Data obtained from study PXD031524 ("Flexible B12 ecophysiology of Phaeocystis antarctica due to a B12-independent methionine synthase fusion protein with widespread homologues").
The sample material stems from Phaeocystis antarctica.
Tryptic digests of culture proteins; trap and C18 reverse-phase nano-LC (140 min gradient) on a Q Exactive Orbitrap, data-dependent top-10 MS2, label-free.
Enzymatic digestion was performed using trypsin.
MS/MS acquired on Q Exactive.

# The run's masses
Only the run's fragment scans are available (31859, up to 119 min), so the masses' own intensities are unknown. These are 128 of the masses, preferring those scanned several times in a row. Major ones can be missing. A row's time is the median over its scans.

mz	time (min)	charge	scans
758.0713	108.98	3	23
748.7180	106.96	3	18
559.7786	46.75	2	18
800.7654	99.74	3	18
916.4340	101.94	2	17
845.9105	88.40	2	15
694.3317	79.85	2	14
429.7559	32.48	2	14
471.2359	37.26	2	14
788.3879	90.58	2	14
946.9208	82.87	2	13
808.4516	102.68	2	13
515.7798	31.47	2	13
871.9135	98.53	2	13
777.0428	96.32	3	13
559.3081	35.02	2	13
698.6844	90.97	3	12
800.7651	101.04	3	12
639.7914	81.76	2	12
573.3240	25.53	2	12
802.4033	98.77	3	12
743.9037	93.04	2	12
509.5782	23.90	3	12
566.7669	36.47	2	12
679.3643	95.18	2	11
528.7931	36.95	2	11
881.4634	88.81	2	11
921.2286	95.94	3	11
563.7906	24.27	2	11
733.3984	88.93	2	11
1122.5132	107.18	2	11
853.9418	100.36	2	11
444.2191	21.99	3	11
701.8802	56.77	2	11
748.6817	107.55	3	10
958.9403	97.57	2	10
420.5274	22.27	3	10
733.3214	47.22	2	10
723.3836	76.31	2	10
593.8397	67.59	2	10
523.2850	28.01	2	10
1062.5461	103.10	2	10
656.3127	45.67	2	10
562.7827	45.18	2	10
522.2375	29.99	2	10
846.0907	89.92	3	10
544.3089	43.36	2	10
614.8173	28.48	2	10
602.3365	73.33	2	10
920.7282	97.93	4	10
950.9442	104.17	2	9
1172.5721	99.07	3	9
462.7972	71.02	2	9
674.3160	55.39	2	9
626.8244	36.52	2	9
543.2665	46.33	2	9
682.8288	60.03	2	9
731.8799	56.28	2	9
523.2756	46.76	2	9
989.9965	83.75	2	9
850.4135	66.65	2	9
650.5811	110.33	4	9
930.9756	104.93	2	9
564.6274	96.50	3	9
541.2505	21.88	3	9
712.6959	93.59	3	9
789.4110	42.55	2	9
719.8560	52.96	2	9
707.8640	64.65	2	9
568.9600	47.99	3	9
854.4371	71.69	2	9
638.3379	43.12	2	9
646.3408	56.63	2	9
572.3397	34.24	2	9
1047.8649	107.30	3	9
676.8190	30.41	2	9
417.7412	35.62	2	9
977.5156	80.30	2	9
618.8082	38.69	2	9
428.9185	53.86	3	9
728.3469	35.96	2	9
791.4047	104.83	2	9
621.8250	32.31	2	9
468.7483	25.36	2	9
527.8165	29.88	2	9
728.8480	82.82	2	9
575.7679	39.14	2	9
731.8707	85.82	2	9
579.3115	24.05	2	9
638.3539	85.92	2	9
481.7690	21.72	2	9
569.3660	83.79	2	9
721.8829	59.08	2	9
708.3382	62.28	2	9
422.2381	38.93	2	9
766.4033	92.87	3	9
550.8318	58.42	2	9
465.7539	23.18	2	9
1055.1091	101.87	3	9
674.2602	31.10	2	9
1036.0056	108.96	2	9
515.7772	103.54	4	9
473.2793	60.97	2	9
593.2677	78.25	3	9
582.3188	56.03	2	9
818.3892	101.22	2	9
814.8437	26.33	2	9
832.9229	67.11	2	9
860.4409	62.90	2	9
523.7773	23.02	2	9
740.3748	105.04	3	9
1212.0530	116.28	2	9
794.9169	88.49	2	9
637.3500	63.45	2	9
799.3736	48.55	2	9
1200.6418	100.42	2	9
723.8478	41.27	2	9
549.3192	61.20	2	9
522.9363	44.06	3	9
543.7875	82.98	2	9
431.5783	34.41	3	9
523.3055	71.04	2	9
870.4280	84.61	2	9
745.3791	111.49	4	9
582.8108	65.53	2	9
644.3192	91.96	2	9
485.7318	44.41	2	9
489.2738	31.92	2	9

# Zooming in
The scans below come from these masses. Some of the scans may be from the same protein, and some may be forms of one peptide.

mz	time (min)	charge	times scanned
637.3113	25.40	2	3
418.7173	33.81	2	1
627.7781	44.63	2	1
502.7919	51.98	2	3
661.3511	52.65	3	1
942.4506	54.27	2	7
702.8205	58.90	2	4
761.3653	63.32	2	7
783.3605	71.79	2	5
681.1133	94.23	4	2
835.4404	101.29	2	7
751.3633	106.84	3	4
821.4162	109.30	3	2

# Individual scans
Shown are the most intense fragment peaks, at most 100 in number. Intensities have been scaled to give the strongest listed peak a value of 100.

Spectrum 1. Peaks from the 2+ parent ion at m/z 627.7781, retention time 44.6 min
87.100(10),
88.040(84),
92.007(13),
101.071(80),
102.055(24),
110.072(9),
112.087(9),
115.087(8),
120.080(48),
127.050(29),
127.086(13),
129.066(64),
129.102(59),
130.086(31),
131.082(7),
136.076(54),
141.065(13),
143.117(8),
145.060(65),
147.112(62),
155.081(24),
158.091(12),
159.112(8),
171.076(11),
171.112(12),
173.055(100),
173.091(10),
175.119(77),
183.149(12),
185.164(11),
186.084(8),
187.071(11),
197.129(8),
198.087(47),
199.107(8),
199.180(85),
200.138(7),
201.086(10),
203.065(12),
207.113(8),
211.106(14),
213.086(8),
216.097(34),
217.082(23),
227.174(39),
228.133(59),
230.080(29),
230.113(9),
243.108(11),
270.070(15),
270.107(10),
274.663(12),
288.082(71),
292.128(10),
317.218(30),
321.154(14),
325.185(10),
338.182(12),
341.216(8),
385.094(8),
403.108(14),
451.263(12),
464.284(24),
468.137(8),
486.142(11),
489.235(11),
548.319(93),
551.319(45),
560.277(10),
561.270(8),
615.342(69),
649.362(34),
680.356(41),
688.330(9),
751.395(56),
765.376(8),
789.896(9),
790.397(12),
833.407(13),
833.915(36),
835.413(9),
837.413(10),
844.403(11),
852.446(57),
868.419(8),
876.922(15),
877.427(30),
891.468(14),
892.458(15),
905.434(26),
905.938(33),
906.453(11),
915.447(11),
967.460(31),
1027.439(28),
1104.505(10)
Plausible peptides:
1) DGDDTAESFGIK: 99%
From: C2 domain-containing protein (PANT1444_LOCUS6956, A0A7S0HGU0)
Ion assignments: a1 = 88.040, imm E = 102.055, imm F = 120.080, y1-H2O = 129.102, y1-NH3 = 130.086, a2 = 145.060, y1 = 147.112, b2 = 173.055, b3-H2O = 270.070, b3 = 288.082, internal SFG = 292.128, y3 = 317.218, b4-H2O = 385.094, b4 = 403.108, y4 = 464.284, b5-H2O = 486.142, y5 = 551.319, y6 = 680.356, y7 = 751.395, y8-NH3 = 835.413, y8 = 852.446, y9 = 967.460
Likely co-fragmented peptide: AGSSTRPGFEGGQTPLYR/3 at m/z 627.65, with b2 = 129.066, y1 = 175.119, b3 = 216.097, y2 = 338.182, y3 = 451.263, y4 = 548.319, b6 = 560.277, y5 = 649.362, y8 = 891.468, b12 = 1104.505

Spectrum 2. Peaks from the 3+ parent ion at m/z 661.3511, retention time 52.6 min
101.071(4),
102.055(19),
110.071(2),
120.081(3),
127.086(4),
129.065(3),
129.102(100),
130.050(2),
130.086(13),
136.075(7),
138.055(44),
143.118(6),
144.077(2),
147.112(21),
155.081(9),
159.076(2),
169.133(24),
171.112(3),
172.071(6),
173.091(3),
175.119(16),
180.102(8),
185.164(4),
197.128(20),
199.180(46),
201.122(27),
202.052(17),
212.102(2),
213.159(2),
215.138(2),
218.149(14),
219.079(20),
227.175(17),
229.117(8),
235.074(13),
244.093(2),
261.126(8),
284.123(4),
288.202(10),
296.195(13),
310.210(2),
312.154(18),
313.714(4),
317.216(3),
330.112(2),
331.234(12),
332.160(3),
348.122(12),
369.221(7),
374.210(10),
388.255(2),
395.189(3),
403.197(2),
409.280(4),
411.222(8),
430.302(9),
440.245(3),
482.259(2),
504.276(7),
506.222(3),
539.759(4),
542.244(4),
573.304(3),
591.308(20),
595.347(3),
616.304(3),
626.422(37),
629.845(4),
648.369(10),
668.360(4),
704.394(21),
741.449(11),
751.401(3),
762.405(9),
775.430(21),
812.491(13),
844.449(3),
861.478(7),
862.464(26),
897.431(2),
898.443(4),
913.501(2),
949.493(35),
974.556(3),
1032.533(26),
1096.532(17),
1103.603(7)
Plausible peptides:
1) DLKPVDTENGTADPVVLAK: 99%
From: C2 domain-containing protein (PANT1444_LOCUS6956, A0A7S0HGU0)
Ion assignments: imm E = 102.055, y1-H2O = 129.102, y1-NH3 = 130.086, y1 = 147.112, a2 = 201.122, y2 = 218.149, b2 = 229.117, y6²⁺ = 313.714, y3 = 331.234, y4 = 430.302, y6 = 626.422, b6 = 668.360, y7 = 741.449, b7-H2O = 751.401, y8 = 812.491, b8 = 898.443
Likely co-fragmented peptide: IIM[Oxidation]SSALSSELR/2 at m/z 661.85, with y1 = 175.119, b2 = 227.175, y2 = 288.202, b3 = 374.210, y4 = 504.276, y5 = 591.308, y6 = 704.394, y7 = 775.430, y8 = 862.464, y9 = 949.493, y10 = 1096.532

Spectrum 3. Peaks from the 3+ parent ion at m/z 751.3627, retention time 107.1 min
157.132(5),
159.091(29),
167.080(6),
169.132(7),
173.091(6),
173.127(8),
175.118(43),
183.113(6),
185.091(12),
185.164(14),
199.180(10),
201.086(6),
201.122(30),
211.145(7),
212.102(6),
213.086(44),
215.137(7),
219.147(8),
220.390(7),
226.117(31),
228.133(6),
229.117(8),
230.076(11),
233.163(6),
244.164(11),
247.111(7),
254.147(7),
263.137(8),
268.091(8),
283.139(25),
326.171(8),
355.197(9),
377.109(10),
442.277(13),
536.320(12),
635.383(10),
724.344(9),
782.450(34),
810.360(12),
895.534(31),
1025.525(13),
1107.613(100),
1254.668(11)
Plausible peptides:
1) EC[Carbamidomethyl]SPGQGGPQFPDIFVYVVR: 90%
From: C2 domain-containing protein (PANT1444_LOCUS6956, A0A7S0HGU0)
Ion assignments: y1 = 175.118, internal GGP = 212.102, internal PGQ = 283.139, internal PDI = 326.171, b3 = 377.109, y4 = 536.320, y5 = 635.383, y6 = 782.450, y7 = 895.534, y9 = 1107.613, y10 = 1254.668

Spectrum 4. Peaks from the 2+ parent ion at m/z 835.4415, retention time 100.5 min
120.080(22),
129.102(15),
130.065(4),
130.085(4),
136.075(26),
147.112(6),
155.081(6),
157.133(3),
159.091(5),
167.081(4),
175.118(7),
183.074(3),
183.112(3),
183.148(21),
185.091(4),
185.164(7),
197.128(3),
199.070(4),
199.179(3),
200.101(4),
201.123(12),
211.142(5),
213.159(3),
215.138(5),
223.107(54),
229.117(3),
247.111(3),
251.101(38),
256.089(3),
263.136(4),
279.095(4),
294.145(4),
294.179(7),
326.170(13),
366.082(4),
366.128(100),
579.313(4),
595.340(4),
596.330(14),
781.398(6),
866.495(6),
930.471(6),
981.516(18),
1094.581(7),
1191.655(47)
Plausible peptides:
1) SYDLPIDGTLTTVFK: 99%
From: C2 domain-containing protein (PANT1444_LOCUS6956, A0A7S0HGU0)
Ion assignments: imm F = 120.080, y1-H2O = 129.102, y1-NH3 = 130.085, imm Y = 136.075, y1 = 147.112, internal TV-H2O = 183.112, internal LP-CO = 183.148, internal TL-H2O = 197.128, internal TV = 201.123, internal LP = 211.142, internal TL = 215.138, a2 = 223.107, internal DL = 229.117, b2 = 251.101, internal YD = 279.095, y2 = 294.179, internal DLP = 326.170, b3 = 366.128, y5 = 595.340, y11²⁺ = 596.330, y8 = 866.495, y9 = 981.516, y11 = 1191.655

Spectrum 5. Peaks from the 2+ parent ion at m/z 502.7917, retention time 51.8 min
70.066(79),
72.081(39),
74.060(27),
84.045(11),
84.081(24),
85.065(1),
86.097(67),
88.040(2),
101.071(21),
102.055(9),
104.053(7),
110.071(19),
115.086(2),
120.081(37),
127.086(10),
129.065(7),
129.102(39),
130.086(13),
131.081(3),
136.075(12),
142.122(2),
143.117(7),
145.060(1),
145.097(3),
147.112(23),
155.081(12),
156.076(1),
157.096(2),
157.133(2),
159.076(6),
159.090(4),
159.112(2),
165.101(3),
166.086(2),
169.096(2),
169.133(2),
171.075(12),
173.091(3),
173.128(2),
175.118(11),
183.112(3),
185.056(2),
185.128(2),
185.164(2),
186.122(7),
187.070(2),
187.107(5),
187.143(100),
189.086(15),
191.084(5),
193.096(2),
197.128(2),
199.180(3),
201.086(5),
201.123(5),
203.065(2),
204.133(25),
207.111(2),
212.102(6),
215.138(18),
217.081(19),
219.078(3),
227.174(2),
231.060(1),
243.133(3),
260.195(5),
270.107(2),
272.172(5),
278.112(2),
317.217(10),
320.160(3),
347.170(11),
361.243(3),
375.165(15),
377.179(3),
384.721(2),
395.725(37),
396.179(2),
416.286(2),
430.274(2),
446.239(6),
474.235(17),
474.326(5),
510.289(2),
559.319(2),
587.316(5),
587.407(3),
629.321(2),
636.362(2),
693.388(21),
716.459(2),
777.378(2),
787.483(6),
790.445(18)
Plausible peptides:
1) TLPGGYVLGK: 99%
From: C2 domain-containing protein (PANT1444_LOCUS6956, A0A7S0HGU0)
Ion assignments: imm P = 70.066, imm V = 72.081, a1 = 74.060, imm K-NH3 = 84.081, imm L/I = 86.097, internal PG-CO = 127.086, y1-H2O = 129.102, y1-NH3 = 130.086, imm Y = 136.075, y1 = 147.112, internal PG = 155.081, y2-H2O = 186.122, y2-NH3 = 187.107, a2 = 187.143, b2-H2O = 197.128, y2 = 204.133, internal PGG = 212.102, b2 = 215.138, internal GGY = 278.112, y3 = 317.217, internal GYV = 320.160, internal PGGY = 375.165, internal GGYV = 377.179, y8²⁺ = 395.725, y4 = 416.286, internal PGGYV = 474.235, internal PGGYVL = 587.316, y6 = 636.362, y7 = 693.388, y8 = 790.445

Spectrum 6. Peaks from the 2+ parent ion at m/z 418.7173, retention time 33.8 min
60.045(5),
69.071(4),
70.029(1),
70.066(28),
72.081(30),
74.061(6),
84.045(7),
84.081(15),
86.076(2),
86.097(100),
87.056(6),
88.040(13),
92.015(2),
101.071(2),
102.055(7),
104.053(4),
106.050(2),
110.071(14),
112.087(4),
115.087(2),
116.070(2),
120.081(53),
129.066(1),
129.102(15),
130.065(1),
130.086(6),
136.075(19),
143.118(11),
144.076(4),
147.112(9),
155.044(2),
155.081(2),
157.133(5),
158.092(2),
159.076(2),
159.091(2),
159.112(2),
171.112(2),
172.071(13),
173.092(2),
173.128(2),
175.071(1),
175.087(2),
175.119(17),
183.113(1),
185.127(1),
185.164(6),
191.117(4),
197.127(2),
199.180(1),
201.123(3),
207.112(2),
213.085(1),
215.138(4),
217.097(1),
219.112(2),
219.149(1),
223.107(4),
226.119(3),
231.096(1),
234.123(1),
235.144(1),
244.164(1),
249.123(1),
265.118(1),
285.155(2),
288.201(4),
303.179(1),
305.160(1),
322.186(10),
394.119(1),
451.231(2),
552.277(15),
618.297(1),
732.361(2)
Plausible peptides:
1) NGITEFR: 95%
From: C2 domain-containing protein (PANT1444_LOCUS6956, A0A7S0HGU0)
Ion assignments: imm T = 74.061, imm E-H2O = 84.045, imm L/I = 86.097, a1 = 87.056, imm E = 102.055, imm R-NH3 = 112.087, imm F = 120.081, internal GI-CO = 143.118, a2 = 144.076, b2-NH3 = 155.044, y1-NH3 = 158.092, internal GI = 171.112, b2 = 172.071, y1 = 175.119, internal IT-H2O = 197.127, internal TE-H2O = 213.085, internal IT = 215.138, internal TE = 231.096, b3 = 285.155, y2-NH3 = 305.160, y2 = 322.186, y3 = 451.231, y4 = 552.277

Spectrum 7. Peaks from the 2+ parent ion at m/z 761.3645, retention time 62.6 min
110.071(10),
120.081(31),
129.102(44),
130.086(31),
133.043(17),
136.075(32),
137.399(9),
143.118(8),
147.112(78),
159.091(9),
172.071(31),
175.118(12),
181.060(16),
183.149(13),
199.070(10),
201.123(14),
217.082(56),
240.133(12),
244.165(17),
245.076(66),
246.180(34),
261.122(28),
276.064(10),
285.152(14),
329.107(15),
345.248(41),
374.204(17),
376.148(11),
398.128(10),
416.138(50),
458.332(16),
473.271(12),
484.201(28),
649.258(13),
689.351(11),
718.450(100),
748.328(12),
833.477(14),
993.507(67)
Plausible peptides:
1) DENGLC[Carbamidomethyl]DPYIVVK: 99%
From: C2 domain-containing protein (PANT1444_LOCUS6956, A0A7S0HGU0)
Ion assignments: y1-H2O = 129.102, y1-NH3 = 130.086, imm C(cam) = 133.043, imm Y = 136.075, y1 = 147.112, internal NG = 172.071, a2 = 217.082, b2 = 245.076, y2 = 246.180, internal PY = 261.122, internal C[Carbamidomethyl]D = 276.064, y3 = 345.248, internal PYI = 374.204, internal DPY = 376.148, b4-H2O = 398.128, b4 = 416.138, y4 = 458.332, y6 = 718.450, y7 = 833.477, y8 = 993.507

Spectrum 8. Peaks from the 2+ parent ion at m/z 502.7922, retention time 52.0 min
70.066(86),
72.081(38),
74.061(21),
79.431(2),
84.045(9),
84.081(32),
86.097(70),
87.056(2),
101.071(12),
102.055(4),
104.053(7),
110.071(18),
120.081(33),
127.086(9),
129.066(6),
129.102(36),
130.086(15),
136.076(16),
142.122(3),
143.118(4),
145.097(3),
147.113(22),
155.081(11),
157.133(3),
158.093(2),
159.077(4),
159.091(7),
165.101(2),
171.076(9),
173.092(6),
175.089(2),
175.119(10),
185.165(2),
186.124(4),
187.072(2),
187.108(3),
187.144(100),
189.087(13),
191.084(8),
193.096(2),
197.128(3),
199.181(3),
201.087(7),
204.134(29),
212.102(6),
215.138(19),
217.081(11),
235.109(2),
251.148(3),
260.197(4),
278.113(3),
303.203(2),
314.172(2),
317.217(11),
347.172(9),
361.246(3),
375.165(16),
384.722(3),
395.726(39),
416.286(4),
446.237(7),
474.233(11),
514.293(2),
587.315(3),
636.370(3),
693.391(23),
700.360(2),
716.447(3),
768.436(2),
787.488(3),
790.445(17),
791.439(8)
Same precursor as scan 5 and at about the same time. The peaks in common include scan 5's y1, y2, y3, y4, y6, y7, y8 and y8²⁺.
Plausible peptides:
1) TLPGGYVLGK: 99%
From: C2 domain-containing protein (PANT1444_LOCUS6956, A0A7S0HGU0)
Ion assignments: imm P = 70.066, imm V = 72.081, a1 = 74.061, imm K-NH3 = 84.081, imm L/I = 86.097, internal PG-CO = 127.086, y1-H2O = 129.102, y1-NH3 = 130.086, imm Y = 136.076, y1 = 147.113, internal PG = 155.081, y2-H2O = 186.124, y2-NH3 = 187.108, a2 = 187.144, b2-H2O = 197.128, y2 = 204.134, internal PGG = 212.102, b2 = 215.138, internal GGY = 278.113, y3 = 317.217, internal PGGY = 375.165, y8²⁺ = 395.726, y4 = 416.286, internal PGGYV = 474.233, internal PGGYVL = 587.315, y6 = 636.370, y7 = 693.391, y8 = 790.445

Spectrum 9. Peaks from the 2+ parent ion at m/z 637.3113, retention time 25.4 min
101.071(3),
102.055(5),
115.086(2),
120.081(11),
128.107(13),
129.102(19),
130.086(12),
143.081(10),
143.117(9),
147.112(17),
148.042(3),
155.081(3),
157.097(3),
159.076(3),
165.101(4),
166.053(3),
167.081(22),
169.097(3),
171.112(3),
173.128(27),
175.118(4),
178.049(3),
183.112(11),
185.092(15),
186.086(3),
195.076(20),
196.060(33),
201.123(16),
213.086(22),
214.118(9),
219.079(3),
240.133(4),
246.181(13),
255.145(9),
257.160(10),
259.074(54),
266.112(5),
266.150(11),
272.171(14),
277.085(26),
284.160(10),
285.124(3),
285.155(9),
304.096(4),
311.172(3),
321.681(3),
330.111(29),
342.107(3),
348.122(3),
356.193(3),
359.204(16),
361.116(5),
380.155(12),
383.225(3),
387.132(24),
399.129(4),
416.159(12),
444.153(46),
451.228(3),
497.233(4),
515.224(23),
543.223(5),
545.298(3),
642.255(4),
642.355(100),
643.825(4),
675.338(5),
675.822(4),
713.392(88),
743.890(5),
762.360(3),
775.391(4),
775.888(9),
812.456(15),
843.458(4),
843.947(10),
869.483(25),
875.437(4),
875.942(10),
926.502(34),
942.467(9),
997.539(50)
Plausible peptides:
1) EM[Oxidation]AGGVAPSVSPR: 99%
From: KOW domain-containing protein (PANT1444_LOCUS18016, A0A7S0NCA2)
Ion assignments: a1 = 102.055, internal GV-CO = 129.102, internal VA-CO = 143.117, internal GV = 157.097, internal PS-H2O = 167.081, internal AP = 169.097, internal VA = 171.112, y1 = 175.118, internal PS = 185.092, internal AGG = 186.086, b2-CH4SO = 213.086, internal GGV = 214.118, internal M[Oxidation]A = 219.079, y2-NH3 = 255.145, b2-H2O = 259.074, internal PSV-H2O = 266.150, y2 = 272.171, b2 = 277.085, internal PSV = 284.160, internal AGGV = 285.155, y6²⁺ = 321.681, b3-H2O = 330.111, b3 = 348.122, y3 = 359.204, b4-H2O = 387.132, b5-H2O = 444.153, b6-CH4SO = 497.233, b6-H2O = 543.223, y5 = 545.298, y6 = 642.355, y7 = 713.392, y8 = 812.456, y9 = 869.483, y10 = 926.502, y11 = 997.539

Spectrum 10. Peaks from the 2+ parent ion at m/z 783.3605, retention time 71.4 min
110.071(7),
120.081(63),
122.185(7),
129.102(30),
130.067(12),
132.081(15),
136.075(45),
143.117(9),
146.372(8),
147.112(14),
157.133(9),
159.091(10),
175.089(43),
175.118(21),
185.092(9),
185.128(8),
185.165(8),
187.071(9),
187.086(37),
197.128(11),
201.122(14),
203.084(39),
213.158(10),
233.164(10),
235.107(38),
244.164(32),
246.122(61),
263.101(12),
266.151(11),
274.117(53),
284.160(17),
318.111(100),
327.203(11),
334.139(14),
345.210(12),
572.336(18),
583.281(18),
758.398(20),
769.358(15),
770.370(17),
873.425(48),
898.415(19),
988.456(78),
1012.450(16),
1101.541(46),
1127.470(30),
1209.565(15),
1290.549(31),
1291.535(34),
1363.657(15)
Plausible peptides:
1) MADFLDDGELNTPK: 99%
From: C2 domain-containing protein (PANT1444_LOCUS6956, A0A7S0HGU0)
Ion assignments: imm F = 120.081, y1-H2O = 129.102, y1 = 147.112, a2 = 175.089, internal AD = 187.071, b2 = 203.084, internal DF-CO = 235.107, y2 = 244.164, internal DF = 263.101, b3 = 318.111, y3-H2O = 327.203, internal ADF = 334.139, y3 = 345.210, y5 = 572.336, y7 = 758.398, y8 = 873.425, y9 = 988.456, y10 = 1101.541

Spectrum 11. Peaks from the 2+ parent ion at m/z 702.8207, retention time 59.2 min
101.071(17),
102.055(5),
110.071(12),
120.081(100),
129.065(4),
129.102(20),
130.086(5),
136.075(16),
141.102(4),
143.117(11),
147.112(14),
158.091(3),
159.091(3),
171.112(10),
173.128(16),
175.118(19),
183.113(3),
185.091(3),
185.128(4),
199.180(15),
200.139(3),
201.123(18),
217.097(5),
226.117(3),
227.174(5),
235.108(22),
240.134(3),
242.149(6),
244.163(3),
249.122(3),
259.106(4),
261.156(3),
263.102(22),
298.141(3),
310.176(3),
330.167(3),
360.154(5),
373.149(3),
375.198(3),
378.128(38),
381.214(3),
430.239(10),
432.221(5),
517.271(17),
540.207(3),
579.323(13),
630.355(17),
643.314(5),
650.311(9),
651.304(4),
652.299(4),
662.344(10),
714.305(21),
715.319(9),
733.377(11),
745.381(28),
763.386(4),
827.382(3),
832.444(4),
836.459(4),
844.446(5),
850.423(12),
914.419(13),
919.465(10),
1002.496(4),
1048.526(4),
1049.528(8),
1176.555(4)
Plausible peptides:
1) FDDLSLGEM[Oxidation]AYK: 99%
From: C2 domain-containing protein (PANT1444_LOCUS6956, A0A7S0HGU0)
Ion assignments: imm E = 102.055, imm F = 120.081, y1-H2O = 129.102, y1-NH3 = 130.086, imm Y = 136.075, y1 = 147.112, a2 = 235.108, b2 = 263.102, y2 = 310.176, b3 = 378.128, y3 = 381.214, y6-CH4SO = 650.311, y6 = 714.305, y7 = 827.382, y8-CH4SO = 850.423, y8 = 914.419

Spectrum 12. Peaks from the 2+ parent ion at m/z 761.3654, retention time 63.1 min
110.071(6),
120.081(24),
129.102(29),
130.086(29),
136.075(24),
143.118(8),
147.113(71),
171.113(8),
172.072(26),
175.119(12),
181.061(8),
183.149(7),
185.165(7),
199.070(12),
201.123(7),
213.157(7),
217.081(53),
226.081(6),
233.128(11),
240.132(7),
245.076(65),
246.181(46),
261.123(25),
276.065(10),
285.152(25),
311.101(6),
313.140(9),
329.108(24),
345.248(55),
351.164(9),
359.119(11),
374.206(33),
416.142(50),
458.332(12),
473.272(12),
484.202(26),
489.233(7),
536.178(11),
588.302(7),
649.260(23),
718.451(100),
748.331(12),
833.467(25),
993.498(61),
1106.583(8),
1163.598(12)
The same precursor as scan 7. Shared peaks include that scan's b4, y1, y2, y3, y4, y6, y7 and y8.
Plausible peptides:
1) DENGLC[Carbamidomethyl]DPYIVVK: 99%
From: C2 domain-containing protein (PANT1444_LOCUS6956, A0A7S0HGU0)
Ion assignments: y1-H2O = 129.102, y1-NH3 = 130.086, imm Y = 136.075, internal GL-CO = 143.118, y1 = 147.113, internal GL = 171.113, internal NG = 172.072, internal IV-CO = 185.165, internal IV = 213.157, a2 = 217.081, internal PY-CO = 233.128, b2 = 245.076, y2 = 246.181, internal PY = 261.123, internal C[Carbamidomethyl]D = 276.065, y3 = 345.248, b3 = 359.119, internal PYI = 374.206, b4 = 416.142, y4 = 458.332, internal PYIV = 473.272, internal DPYI = 489.233, internal C[Carbamidomethyl]DPY = 536.178, y6 = 718.451, y7 = 833.467, y8 = 993.498, y9 = 1106.583, y10 = 1163.598

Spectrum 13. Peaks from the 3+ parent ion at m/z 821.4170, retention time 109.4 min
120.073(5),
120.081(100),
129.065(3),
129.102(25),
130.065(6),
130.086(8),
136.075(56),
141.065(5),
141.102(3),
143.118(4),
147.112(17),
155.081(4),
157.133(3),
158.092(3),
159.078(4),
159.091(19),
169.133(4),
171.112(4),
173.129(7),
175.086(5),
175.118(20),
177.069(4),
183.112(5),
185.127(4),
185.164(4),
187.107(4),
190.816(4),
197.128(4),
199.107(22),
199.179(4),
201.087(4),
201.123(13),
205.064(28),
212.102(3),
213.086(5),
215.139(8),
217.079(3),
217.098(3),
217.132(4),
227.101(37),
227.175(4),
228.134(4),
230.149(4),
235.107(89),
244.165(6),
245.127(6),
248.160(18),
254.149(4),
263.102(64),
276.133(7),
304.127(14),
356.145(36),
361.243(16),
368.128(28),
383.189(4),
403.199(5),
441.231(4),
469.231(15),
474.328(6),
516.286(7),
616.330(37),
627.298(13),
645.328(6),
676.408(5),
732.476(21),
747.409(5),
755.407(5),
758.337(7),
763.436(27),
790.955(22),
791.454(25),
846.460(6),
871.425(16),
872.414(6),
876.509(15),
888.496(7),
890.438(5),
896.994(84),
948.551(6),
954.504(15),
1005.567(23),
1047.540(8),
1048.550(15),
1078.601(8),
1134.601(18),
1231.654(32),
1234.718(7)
Plausible peptides: none found
Part of the spectrum fits: DFFPEEISAMILTK/2 at m/z 820.92, with y1 = 147.112, y2 = 248.160, b2 = 263.102, y3 = 361.243, y4 = 474.328, y6 = 676.408, y7 = 763.436, y9 = 1005.567, y10 = 1134.601, y11 = 1231.654

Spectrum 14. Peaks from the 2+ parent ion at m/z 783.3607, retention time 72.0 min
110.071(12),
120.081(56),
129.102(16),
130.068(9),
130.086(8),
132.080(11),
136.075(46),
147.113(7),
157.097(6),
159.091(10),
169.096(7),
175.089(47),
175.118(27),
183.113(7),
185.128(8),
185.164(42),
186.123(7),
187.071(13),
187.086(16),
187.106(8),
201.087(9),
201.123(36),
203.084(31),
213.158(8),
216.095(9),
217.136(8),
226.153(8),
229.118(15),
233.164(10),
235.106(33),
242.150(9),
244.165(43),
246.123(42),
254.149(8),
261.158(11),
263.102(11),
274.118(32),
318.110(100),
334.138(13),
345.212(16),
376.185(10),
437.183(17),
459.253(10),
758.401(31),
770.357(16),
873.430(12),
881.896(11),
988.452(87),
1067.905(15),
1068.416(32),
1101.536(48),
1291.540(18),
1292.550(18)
The same precursor as scan 10. The peaks in common include that scan's b3, y1, y2, y3, y7, y8, y9 and y10.
Plausible peptides:
1) MADFLDDGELNTPK: 99%
From: C2 domain-containing protein (PANT1444_LOCUS6956, A0A7S0HGU0)
Ion assignments: imm F = 120.081, y1-H2O = 129.102, y1-NH3 = 130.086, y1 = 147.113, a2 = 175.089, internal AD = 187.071, internal LD-CO = 201.123, b2 = 203.084, internal NT = 216.095, y2-H2O = 226.153, internal LD = 229.118, internal FL-CO = 233.164, internal DF-CO = 235.106, y2 = 244.165, internal FL = 261.158, internal DF = 263.102, b3 = 318.110, internal ADF = 334.138, y3 = 345.212, internal DFL = 376.185, y4 = 459.253, y7 = 758.401, y8 = 873.430, y9 = 988.452, y10 = 1101.536

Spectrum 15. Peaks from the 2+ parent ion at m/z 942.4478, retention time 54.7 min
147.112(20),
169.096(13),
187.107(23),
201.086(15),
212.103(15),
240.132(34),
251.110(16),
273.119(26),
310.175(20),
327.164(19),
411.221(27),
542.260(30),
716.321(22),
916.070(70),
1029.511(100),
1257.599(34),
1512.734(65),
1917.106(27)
Plausible peptides:
1) VSANPSANNPNYLMTYK: 99%
From: C2 domain-containing protein (PANT1444_LOCUS6956, A0A7S0HGU0)
Ion assignments: y1 = 147.112, b2-H2O = 169.096, b2 = 187.107, internal NP = 212.103, b3-H2O = 240.132, internal SAN = 273.119, y2 = 310.175, y3 = 411.221, y4 = 542.260, y8 = 1029.511, y10 = 1257.599, y13 = 1512.734

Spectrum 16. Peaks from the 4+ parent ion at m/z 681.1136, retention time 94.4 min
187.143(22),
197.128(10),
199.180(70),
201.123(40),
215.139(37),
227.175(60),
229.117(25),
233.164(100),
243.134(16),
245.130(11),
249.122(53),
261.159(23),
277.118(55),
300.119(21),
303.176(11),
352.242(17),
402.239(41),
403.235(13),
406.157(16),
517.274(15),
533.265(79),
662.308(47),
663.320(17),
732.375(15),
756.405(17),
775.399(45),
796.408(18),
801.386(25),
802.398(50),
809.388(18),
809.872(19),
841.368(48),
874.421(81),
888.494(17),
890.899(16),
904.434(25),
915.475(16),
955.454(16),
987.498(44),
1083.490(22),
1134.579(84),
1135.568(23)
Plausible peptides:
1) DLVATHEALTLKPSDILEIETEQR: 90%
From: PseI/NeuA/B-like domain-containing protein (PANT1444_LOCUS19897, A0A7S0I2W6)
Ion assignments: a2 = 201.123, b2 = 229.117, internal PSD = 300.119, y2 = 303.176, b10-H2O²⁺ = 517.274, y4 = 533.265, y5 = 662.308, y6 = 775.399, b15²⁺ = 796.408, y7 = 904.434

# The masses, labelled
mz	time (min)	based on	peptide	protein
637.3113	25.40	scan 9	EM[Oxidation]AGGVAPSVSPR	KOW domain-containing protein (A0A7S0NCA2)
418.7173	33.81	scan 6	NGITEFR	C2 domain-containing protein (A0A7S0HGU0)
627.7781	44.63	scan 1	DGDDTAESFGIK	C2 domain-containing protein (A0A7S0HGU0)
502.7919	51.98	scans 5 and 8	TLPGGYVLGK	C2 domain-containing protein (A0A7S0HGU0)
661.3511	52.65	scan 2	DLKPVDTENGTADPVVLAK	C2 domain-containing protein (A0A7S0HGU0)
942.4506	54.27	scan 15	VSANPSANNPNYLMTYK	C2 domain-containing protein (A0A7S0HGU0)
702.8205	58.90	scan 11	FDDLSLGEM[Oxidation]AYK	C2 domain-containing protein (A0A7S0HGU0)
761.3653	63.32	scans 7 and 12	DENGLC[Carbamidomethyl]DPYIVVK	C2 domain-containing protein (A0A7S0HGU0)
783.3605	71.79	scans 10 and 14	MADFLDDGELNTPK	C2 domain-containing protein (A0A7S0HGU0)
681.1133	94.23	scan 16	DLVATHEALTLKPSDILEIETEQR	PseI/NeuA/B-like domain-containing protein (A0A7S0I2W6)
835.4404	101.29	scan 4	SYDLPIDGTLTTVFK	C2 domain-containing protein (A0A7S0HGU0)
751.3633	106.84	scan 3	EC[Carbamidomethyl]SPGQGGPQFPDIFVYVVR	C2 domain-containing protein (A0A7S0HGU0)
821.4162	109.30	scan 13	unknown	-

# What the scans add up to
- Scans 1, 2, 3, 4, 5, 6, 7, 8, 10, 11, 12, 14 and 15: 10 peptides of C2 domain-containing protein (PANT1444_LOCUS6956, A0A7S0HGU0). These scans cover residues 61-79, 198-216, 401-415, 439-450, 526-545, 643-655, 829-845, 869-878 and 946-959 of its 1449 residues.